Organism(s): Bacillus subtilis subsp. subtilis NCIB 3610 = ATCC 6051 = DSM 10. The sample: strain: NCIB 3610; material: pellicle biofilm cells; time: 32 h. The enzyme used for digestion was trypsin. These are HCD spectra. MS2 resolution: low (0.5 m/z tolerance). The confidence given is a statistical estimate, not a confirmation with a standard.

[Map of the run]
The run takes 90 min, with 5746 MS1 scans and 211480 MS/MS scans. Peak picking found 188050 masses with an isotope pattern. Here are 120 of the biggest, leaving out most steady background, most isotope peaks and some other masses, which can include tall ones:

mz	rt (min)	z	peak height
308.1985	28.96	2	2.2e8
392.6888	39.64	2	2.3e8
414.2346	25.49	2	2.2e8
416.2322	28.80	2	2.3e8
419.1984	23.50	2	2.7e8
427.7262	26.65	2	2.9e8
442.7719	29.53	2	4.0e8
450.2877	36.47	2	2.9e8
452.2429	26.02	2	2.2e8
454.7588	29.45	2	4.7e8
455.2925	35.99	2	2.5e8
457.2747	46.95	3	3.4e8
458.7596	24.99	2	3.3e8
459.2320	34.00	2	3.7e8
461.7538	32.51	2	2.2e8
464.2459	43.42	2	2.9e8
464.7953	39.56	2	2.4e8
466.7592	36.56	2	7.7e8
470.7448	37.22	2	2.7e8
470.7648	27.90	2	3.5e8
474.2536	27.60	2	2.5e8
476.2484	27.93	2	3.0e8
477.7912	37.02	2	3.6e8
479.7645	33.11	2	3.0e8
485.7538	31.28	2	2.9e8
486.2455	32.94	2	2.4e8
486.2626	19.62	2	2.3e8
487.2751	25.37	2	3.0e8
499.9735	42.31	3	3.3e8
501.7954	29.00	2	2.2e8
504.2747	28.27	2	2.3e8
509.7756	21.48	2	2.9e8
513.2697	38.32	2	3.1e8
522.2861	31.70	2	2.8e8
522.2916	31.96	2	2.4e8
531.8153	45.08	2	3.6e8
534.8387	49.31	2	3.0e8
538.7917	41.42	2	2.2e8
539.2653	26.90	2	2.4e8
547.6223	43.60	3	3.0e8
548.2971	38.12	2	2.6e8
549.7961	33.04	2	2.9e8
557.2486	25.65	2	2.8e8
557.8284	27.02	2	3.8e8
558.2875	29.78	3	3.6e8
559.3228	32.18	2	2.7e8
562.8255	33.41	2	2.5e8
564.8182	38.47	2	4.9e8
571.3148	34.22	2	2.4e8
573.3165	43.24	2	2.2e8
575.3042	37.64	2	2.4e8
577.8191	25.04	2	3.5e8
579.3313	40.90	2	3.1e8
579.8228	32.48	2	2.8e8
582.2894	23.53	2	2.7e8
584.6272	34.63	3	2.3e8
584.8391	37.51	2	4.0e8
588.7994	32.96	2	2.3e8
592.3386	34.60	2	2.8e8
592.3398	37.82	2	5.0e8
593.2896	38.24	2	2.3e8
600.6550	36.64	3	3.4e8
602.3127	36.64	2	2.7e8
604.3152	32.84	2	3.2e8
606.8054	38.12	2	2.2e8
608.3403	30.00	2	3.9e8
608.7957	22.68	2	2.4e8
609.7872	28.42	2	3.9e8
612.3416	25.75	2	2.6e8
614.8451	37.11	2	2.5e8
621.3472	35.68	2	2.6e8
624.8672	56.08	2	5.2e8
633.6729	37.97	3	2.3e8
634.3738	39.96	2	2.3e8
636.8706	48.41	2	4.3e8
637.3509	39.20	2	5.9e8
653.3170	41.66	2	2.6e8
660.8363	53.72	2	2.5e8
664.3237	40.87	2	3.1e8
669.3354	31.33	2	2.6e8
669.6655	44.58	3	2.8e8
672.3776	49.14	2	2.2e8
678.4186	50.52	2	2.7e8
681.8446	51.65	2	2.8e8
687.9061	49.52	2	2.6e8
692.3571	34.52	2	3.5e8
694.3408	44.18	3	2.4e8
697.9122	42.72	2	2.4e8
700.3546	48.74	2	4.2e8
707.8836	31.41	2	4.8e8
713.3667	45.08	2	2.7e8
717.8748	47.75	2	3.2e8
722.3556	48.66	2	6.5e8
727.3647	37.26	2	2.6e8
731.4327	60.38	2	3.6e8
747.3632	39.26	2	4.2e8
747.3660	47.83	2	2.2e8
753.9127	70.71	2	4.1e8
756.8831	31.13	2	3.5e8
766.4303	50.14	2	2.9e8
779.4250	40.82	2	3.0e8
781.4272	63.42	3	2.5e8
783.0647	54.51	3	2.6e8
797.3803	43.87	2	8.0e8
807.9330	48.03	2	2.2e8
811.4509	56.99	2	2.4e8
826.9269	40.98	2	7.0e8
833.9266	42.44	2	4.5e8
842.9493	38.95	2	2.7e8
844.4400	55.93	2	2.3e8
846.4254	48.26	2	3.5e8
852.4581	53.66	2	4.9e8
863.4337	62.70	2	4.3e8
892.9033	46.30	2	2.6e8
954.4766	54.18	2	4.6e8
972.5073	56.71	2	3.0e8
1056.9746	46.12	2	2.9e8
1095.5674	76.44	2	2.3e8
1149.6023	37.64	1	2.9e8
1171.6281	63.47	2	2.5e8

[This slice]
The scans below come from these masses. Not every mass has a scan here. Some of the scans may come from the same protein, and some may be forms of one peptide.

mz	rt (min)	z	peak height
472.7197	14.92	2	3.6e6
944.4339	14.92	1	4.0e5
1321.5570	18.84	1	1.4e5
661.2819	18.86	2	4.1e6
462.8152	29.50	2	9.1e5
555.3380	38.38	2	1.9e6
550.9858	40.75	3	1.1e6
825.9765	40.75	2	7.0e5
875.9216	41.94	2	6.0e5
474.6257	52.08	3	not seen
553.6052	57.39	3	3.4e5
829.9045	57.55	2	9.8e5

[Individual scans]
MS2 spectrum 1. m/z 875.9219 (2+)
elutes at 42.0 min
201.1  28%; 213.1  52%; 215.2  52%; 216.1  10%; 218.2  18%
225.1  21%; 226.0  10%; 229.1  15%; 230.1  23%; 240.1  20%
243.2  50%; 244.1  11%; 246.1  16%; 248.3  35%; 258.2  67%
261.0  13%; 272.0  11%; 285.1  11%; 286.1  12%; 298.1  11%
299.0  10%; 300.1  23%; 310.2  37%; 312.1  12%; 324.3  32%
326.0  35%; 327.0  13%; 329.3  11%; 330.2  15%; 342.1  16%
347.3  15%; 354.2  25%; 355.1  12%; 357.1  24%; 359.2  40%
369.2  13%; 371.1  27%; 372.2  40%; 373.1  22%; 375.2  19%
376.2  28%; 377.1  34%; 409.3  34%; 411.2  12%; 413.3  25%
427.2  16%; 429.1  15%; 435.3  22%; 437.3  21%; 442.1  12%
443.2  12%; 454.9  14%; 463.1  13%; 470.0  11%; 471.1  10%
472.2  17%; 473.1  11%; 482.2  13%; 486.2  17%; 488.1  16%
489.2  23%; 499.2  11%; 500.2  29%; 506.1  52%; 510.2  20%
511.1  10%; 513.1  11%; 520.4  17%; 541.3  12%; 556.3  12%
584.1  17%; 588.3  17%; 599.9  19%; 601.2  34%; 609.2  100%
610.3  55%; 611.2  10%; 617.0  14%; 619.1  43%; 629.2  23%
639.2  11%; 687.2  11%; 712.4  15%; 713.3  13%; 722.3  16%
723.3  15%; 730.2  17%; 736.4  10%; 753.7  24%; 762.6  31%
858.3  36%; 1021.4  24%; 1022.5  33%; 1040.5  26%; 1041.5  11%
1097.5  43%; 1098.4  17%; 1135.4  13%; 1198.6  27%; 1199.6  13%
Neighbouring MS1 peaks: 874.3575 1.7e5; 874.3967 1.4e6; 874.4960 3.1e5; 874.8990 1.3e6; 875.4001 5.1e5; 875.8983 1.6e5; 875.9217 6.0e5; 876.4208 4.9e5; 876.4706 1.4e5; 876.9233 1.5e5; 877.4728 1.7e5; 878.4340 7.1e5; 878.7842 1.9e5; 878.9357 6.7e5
Putative peptide: ELEMNIGNQLPSDYK
Confidence: 99%
Source protein: SPbeta prophage-derived uncharacterized protein YokK (yokK, O31996)
Peak identities: 310.2 [y2]; 609.2 [y5]; 722.3 [y6]; 1021.4 [y9]; 243.2 [b2]; 372.2 [b3]; 730.2 [b6]; 225.1 [b2-H2O]; 354.2 [b3-H2O]; 712.4 [b6-H2O]; 215.2 [a2]

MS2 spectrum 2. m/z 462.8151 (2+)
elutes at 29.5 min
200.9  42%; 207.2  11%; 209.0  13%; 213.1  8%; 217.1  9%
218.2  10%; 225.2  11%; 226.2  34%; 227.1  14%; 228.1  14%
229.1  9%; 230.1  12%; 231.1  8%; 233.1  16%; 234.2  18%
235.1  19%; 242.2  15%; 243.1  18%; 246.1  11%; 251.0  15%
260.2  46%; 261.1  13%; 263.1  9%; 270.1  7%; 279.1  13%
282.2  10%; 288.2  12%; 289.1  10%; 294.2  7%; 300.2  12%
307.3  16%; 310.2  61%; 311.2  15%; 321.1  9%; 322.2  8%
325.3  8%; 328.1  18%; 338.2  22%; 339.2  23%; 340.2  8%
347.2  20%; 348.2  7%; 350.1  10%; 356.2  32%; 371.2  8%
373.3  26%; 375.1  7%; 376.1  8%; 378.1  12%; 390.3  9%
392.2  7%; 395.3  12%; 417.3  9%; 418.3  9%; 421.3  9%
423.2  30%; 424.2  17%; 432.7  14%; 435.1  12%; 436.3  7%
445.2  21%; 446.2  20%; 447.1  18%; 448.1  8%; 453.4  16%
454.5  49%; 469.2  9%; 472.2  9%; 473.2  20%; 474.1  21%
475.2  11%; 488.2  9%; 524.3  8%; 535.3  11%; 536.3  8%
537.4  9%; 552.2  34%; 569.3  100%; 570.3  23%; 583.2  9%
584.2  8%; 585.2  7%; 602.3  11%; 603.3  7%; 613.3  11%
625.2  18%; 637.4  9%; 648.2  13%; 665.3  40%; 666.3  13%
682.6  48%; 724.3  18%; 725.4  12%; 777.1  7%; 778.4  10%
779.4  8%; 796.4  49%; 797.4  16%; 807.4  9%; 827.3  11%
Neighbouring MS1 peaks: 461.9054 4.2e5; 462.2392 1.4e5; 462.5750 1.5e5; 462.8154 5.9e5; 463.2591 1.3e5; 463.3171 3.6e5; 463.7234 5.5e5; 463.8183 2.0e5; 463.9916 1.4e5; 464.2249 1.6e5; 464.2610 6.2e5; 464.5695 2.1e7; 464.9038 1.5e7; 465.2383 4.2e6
Putative peptide: KNIPVILK
Confidence: 99%
Source protein: SPbeta prophage-derived uncharacterized protein YonI (yonI, O31949)
Peak identities: 260.2 [y2]; 373.3 [y3]; 472.2 [y4]; 569.3 [y5]; 682.6 [y6]; 796.4 [y7]; 243.1 [b2]; 356.2 [b3]; 552.2 [b5]; 665.3 [b6]; 778.4 [b7]; 242.2 [y2-H2O]; 338.2 [b3-H2O]; 339.2 [b3-NH3]; 535.3 [b5-NH3]; 328.1 [a3]; 524.3 [a5]; 570.3 [y5 isotope]; 666.3 [b6 isotope]; 797.4 [y7 isotope]

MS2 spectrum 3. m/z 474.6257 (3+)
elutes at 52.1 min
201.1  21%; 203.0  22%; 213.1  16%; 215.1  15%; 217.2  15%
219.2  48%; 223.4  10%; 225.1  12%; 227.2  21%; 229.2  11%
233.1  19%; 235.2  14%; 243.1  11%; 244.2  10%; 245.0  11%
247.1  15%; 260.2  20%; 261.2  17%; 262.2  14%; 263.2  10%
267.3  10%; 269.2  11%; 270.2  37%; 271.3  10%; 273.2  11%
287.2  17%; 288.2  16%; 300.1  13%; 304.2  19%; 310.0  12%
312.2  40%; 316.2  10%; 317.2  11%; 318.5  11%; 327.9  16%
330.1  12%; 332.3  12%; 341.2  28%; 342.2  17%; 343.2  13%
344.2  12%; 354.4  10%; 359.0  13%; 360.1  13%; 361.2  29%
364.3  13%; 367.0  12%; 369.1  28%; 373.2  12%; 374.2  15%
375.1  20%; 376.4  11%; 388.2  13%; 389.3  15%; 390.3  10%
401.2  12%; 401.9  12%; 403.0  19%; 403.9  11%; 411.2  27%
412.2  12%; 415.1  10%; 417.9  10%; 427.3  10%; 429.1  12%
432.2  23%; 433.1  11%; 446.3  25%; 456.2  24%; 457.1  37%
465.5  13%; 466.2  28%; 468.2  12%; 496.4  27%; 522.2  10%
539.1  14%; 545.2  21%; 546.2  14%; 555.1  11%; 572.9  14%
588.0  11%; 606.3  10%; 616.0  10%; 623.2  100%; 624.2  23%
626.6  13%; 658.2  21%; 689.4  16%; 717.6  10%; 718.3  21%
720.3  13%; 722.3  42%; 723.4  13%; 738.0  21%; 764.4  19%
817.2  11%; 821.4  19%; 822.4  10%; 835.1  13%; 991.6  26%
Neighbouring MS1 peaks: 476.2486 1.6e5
Putative peptide: IAFVGLVVPHITR
Confidence: 99%
Source protein: Iron-uptake system permease protein FeuB (feuB, P40410)
Peak identities: 623.2 [y5]; 722.3 [y6]; 821.4 [y7]; 411.2 [y7(2+)]; 991.6 [y9]; 496.4 [y9(2+)]; 312.2 [y8(3+) or y5(2+)]; 624.2 [y5 isotope]; 723.4 [y6 isotope]; 822.4 [y7 isotope]

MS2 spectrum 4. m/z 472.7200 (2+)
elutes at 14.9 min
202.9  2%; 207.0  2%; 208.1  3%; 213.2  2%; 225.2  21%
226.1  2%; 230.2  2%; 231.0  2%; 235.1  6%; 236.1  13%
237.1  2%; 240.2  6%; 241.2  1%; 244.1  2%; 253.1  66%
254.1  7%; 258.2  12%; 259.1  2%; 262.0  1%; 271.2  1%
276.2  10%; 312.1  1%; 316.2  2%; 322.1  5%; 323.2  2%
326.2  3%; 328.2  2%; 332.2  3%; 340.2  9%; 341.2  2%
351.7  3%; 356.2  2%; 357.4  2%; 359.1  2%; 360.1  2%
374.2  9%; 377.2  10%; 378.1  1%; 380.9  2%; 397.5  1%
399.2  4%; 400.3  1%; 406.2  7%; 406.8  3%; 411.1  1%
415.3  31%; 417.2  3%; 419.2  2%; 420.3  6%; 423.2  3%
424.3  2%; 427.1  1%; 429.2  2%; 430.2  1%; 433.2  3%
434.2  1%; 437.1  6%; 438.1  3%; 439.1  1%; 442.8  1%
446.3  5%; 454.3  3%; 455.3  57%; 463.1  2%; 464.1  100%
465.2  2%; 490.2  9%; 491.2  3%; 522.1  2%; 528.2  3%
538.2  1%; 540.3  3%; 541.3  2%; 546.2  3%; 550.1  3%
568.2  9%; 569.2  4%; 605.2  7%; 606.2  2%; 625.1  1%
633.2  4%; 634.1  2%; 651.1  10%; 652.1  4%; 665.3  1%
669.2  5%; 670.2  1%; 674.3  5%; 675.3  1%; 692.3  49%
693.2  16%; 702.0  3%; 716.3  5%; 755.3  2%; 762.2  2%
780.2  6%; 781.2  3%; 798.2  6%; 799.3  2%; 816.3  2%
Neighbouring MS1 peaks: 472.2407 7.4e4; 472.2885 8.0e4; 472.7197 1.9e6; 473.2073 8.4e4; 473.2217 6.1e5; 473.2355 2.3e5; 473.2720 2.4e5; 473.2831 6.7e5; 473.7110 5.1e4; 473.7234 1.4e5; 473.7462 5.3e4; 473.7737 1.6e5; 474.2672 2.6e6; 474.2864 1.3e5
Putative peptide: DHSDLTEK
Confidence: 99%
Source protein: Iron uptake system component EfeM (efeM, P39596)
Peak identities: 276.2 [y2]; 377.2 [y3]; 490.2 [y4]; 605.2 [y5]; 692.3 [y6]; 415.3 [y7(2+)]; 253.1 [b2]; 340.2 [b3]; 568.2 [b5]; 669.2 [b6]; 798.2 [b7]; 258.2 [y2-H2O]; 359.1 [y3-H2O]; 360.1 [y3-NH3]; 674.3 [y6-H2O]; 235.1 [b2-H2O]; 322.1 [b3-H2O]; 437.1 [b4-H2O]; 550.1 [b5-H2O]; 651.1 [b6-H2O]; 780.2 [b7-H2O]; 225.2 [a2]; 464.1 [precursor-H2O(2+)]; 378.1 [y3 isotope]; 491.2 [y4 isotope]; 569.2 [b5 isotope]; 606.2 [y5 isotope]; 652.1 [b6-H2O isotope]; 670.2 [b6 isotope]; 693.2 [y6 isotope]; 781.2 [b7-H2O isotope]; 799.3 [b7 isotope]

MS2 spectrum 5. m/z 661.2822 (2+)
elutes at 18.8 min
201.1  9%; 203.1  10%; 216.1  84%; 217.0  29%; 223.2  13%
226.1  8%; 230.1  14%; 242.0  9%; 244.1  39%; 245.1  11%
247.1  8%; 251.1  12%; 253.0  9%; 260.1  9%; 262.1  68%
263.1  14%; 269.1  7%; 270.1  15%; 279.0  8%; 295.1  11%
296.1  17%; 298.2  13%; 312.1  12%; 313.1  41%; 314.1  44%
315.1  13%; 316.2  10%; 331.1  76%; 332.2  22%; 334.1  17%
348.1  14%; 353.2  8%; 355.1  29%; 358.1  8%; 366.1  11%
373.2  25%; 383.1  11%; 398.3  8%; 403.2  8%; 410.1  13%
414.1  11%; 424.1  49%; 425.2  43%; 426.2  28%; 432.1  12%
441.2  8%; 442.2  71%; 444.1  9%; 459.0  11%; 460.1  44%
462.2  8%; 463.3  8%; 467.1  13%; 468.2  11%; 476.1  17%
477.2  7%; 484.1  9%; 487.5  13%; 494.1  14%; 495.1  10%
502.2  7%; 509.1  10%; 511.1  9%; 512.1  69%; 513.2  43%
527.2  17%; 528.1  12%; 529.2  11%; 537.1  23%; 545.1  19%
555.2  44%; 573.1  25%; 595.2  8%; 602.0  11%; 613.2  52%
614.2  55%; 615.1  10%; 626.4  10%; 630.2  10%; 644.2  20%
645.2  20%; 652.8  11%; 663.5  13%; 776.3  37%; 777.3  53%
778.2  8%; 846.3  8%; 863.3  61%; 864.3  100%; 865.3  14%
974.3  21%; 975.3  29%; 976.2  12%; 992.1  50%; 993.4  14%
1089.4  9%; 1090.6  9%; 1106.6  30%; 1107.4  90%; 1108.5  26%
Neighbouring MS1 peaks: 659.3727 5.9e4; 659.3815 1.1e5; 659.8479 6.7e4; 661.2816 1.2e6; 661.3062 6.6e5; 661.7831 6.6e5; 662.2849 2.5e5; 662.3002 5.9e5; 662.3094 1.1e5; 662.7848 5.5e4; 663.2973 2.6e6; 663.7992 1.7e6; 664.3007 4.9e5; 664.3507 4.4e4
Putative peptide: TNDQSYTSYDK
Confidence: 99%
Source protein: Iron uptake system component EfeM (efeM, P39596)
Peak identities: 262.1 [y2]; 512.1 [y4]; 613.2 [y5]; 776.3 [y6]; 863.3 [y7]; 1106.6 [y9]; 216.1 [b2]; 331.1 [b3]; 459.0 [b4]; 595.2 [y5-H2O]; 846.3 [y7-NH3]; 313.1 [b3-H2O]; 314.1 [b3-NH3]; 441.2 [b4-H2O]; 442.2 [b4-NH3]

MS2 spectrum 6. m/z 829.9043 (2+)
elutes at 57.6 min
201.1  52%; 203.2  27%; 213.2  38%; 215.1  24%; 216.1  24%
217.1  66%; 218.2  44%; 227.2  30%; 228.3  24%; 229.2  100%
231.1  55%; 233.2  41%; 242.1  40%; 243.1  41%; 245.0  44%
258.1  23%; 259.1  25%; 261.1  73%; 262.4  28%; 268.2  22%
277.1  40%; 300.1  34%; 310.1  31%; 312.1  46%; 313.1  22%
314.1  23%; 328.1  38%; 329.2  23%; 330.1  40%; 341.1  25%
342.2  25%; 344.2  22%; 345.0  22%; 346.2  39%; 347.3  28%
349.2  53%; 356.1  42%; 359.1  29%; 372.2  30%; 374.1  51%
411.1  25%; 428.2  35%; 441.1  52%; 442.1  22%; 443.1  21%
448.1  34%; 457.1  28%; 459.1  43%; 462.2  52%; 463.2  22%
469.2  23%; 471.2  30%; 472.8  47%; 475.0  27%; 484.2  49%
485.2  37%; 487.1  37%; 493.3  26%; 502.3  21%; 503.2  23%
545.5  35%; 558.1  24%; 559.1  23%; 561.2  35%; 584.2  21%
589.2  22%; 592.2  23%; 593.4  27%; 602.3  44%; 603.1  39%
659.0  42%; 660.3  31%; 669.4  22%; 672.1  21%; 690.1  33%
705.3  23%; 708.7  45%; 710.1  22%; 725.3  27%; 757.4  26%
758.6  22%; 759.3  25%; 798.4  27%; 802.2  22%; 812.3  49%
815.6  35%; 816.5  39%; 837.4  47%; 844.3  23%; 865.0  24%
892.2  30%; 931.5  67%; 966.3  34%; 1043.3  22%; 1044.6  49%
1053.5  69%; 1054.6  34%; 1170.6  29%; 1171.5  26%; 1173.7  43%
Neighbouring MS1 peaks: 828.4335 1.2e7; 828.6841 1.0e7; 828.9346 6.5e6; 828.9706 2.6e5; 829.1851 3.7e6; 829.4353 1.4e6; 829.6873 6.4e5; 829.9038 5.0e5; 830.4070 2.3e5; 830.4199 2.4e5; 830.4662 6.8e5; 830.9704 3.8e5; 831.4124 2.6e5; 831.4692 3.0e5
Putative peptide: LDTEFSEFEVLMAK
Confidence: 99%
Source protein: Iron uptake system component EfeM (efeM, P39596)
Peak identities: 349.2 [y3]; 462.2 [y4]; 561.2 [y5]; 837.4 [y7]; 966.3 [y8]; 1053.5 [y9]; 229.2 [b2]; 330.1 [b3]; 459.1 [b4]; 312.1 [b3-H2O]; 201.1 [a2]; 463.2 [y4 isotope]; 1054.6 [y9 isotope]

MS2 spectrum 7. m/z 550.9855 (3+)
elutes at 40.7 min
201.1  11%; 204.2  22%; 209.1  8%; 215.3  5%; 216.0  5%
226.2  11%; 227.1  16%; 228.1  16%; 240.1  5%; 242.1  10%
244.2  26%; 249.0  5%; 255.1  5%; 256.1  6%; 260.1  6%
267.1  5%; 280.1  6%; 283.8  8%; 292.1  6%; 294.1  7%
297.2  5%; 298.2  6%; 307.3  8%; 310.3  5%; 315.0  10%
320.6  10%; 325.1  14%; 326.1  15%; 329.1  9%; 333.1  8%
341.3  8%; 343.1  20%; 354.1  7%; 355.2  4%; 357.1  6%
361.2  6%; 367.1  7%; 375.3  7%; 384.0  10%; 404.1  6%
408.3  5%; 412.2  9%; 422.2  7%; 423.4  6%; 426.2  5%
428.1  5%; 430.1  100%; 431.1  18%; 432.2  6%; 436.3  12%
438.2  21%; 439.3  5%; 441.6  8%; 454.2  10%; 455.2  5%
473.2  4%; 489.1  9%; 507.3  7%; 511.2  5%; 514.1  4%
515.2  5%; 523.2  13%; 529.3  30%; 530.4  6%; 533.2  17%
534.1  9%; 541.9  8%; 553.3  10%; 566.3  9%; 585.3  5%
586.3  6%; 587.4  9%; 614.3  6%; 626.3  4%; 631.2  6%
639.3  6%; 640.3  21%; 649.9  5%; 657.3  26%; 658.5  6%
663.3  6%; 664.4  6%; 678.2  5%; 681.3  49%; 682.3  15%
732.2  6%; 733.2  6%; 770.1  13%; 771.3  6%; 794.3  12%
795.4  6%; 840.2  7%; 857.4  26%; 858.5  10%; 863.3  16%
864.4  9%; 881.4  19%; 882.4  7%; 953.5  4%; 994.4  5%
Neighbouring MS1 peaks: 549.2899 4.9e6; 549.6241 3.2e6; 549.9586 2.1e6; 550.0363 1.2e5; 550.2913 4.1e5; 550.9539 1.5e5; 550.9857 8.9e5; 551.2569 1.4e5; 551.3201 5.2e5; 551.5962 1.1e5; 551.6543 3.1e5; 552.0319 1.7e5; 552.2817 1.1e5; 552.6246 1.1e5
Putative peptide: KPVLQDISLQVPEGK
Confidence: 99%
Source protein: Manganese transport system ATP-binding protein MntB (mntB, O34338)
Peak identities: 204.2 [y2]; 333.1 [y3]; 430.1 [y4]; 529.3 [y5]; 657.3 [y6]; 329.1 [y6(2+)]; 857.4 [y8]; 226.2 [b2]; 325.1 [b3]; 438.2 [b4]; 566.3 [b5]; 283.8 [b5(2+)]; 681.3 [b6]; 881.4 [b8]; 511.2 [y5-H2O]; 639.3 [y6-H2O]; 663.3 [b6-H2O]; 297.2 [a3]; 431.1 [y4 isotope]; 439.3 [b4 isotope]; 530.4 [y5 isotope]; 658.5 [y6 isotope]; 682.3 [b6 isotope]; 858.5 [y8 isotope]; 882.4 [b8 isotope]

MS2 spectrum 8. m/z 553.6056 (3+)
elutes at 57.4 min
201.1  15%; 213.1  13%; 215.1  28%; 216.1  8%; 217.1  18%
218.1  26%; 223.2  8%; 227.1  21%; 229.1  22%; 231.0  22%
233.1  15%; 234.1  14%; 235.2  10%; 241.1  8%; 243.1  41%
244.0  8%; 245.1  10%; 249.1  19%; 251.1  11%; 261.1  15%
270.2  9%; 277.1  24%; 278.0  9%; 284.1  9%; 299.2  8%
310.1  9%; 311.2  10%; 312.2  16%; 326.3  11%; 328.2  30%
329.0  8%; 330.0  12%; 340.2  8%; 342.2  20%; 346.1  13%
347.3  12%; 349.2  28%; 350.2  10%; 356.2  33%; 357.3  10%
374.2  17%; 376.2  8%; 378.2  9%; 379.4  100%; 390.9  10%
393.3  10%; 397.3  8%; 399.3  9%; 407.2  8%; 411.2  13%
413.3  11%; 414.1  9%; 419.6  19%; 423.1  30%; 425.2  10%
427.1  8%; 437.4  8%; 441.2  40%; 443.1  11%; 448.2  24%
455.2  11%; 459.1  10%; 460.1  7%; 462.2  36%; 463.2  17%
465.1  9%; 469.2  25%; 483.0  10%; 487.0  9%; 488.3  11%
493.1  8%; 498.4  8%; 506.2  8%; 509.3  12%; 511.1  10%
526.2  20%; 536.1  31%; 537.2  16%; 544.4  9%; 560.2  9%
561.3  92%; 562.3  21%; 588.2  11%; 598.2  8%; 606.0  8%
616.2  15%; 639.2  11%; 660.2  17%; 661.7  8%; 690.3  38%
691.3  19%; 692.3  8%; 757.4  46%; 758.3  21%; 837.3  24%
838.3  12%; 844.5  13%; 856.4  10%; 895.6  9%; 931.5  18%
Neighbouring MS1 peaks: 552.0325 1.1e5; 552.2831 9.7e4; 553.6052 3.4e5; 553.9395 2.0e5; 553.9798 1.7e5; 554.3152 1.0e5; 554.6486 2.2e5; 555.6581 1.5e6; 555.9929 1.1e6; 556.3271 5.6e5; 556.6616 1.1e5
Same neutral mass as scan 6, at another charge and at about the same time. The peaks in common include scan 6's b2, b3, b4, y3, y4, y5 and y7.
Putative peptide: LDTEFSEFEVLMAK
Confidence: 99%
Source protein: Iron uptake system component EfeM (efeM, P39596)
Peak identities: 218.1 [y2]; 349.2 [y3]; 462.2 [y4]; 561.3 [y5]; 690.3 [y6]; 837.3 [y7]; 229.1 [b2]; 330.0 [b3]; 459.1 [b4]; 441.2 [b4-H2O]; 588.2 [b5-H2O]; 201.1 [a2 or y2-NH3]; 350.2 [y3 isotope]; 562.3 [y5 isotope]; 691.3 [y6 isotope]; 838.3 [y7 isotope]

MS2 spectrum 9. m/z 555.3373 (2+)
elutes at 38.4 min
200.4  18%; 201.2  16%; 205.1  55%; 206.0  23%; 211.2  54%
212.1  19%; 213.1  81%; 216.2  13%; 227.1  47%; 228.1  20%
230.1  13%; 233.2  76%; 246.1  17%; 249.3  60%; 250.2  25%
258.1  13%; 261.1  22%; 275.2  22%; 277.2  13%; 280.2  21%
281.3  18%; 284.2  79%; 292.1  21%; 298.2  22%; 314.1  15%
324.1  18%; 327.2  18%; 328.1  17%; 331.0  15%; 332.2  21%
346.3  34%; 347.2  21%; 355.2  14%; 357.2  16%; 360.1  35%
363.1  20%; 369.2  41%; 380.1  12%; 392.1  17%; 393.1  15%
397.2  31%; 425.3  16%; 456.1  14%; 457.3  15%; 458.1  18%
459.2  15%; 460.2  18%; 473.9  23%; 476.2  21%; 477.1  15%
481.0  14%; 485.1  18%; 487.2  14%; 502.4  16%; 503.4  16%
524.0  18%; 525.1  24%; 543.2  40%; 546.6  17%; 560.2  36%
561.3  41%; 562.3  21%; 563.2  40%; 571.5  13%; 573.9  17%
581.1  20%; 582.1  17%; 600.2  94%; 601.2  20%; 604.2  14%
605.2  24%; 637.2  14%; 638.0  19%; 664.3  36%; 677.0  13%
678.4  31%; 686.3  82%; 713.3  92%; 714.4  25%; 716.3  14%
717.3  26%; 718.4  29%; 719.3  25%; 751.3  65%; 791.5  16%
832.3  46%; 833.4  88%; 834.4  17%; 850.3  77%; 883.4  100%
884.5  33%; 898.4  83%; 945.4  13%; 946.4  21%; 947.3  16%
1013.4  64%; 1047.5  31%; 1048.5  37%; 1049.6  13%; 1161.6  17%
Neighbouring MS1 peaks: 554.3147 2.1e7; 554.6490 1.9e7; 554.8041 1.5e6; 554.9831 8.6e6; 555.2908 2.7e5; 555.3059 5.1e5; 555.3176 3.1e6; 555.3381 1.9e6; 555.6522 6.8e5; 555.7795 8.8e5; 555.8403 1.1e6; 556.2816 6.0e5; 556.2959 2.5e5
Putative peptide: LIGIIGPNGAGK
Confidence: 99%
Source protein: Manganese transport system ATP-binding protein MntB (mntB, O34338)
Peak identities: 275.2 [y3]; 332.2 [y4]; 543.2 [y6]; 600.2 [y7]; 713.3 [y8]; 357.2 [y8(2+)]; 883.4 [y10]; 227.1 [b2]; 284.2 [b3]; 397.2 [b4]; 664.3 [b7]; 258.1 [y3-NH3]; 314.1 [y4-H2O]; 369.2 [a4]; 601.2 [y7 isotope]; 714.4 [y8 isotope]; 884.5 [y10 isotope]

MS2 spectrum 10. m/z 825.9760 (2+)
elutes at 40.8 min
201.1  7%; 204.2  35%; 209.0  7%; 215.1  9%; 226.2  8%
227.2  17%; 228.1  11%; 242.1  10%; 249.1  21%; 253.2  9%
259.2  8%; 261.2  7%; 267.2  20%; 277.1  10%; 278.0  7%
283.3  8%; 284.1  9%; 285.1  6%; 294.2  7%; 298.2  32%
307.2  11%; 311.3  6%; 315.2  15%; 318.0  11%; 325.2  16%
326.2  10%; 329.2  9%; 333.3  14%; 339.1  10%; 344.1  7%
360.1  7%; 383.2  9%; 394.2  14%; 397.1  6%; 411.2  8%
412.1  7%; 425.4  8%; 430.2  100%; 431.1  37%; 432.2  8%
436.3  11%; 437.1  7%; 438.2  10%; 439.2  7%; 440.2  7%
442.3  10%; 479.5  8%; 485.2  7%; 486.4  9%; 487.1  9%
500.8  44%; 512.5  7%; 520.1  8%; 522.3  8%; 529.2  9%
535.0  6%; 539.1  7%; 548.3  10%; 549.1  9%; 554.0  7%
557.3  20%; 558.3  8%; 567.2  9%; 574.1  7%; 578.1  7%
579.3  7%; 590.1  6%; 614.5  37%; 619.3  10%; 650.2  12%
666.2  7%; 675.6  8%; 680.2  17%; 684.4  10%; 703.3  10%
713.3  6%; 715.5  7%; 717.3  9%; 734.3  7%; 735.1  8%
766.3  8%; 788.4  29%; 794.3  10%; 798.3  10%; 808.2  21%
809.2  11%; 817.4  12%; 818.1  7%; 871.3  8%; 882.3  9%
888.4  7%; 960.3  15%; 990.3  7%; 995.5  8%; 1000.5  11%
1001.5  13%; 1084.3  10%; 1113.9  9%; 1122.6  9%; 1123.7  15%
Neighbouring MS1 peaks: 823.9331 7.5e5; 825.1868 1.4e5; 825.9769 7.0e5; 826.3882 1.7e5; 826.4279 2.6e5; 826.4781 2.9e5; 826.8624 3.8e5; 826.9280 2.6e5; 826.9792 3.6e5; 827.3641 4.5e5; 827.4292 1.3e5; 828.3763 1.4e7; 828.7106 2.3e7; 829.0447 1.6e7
Same neutral mass as scan 7, at another charge and at about the same time. The peaks in common include scan 7's b2, b3, b4, y2, y3, y4 and y5.
Putative peptide: KPVLQDISLQVPEGK
Confidence: 99%
Source protein: Manganese transport system ATP-binding protein MntB (mntB, O34338)
Peak identities: 204.2 [y2]; 333.3 [y3]; 430.2 [y4]; 529.2 [y5]; 226.2 [b2]; 325.2 [b3]; 438.2 [b4]; 794.3 [b7]; 1122.6 [b10]; 315.2 [y3-H2O]; 209.0 [b2-NH3]; 307.2 [b3-H2O]; 548.3 [b5-H2O]; 431.1 [y4 isotope]

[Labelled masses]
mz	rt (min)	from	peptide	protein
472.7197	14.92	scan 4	DHSDLTEK	efeM
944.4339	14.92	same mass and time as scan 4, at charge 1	DHSDLTEK	efeM
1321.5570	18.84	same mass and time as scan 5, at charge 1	TNDQSYTSYDK	efeM
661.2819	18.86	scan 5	TNDQSYTSYDK	efeM
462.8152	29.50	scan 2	KNIPVILK	yonI
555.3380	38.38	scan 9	LIGIIGPNGAGK	mntB
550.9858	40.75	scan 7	KPVLQDISLQVPEGK	mntB
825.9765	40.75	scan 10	KPVLQDISLQVPEGK	mntB
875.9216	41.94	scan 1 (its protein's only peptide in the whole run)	ELEMNIGNQLPSDYK	yokK (rests on one peptide)
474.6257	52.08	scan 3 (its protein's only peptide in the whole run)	IAFVGLVVPHITR	feuB (rests on one peptide)
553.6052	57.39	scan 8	LDTEFSEFEVLMAK	efeM
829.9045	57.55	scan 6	LDTEFSEFEVLMAK	efeM

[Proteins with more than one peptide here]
- Scans 4, 5, 6 and 8: 3 peptides of Iron uptake system component EfeM (efeM, P39596). These scans cover residues 324-345 and 348-358 of its 385 residues.
- Scans 7, 9 and 10: 2 peptides of Manganese transport system ATP-binding protein MntB (mntB, O34338). These scans cover residues 16-42 of its 250 residues.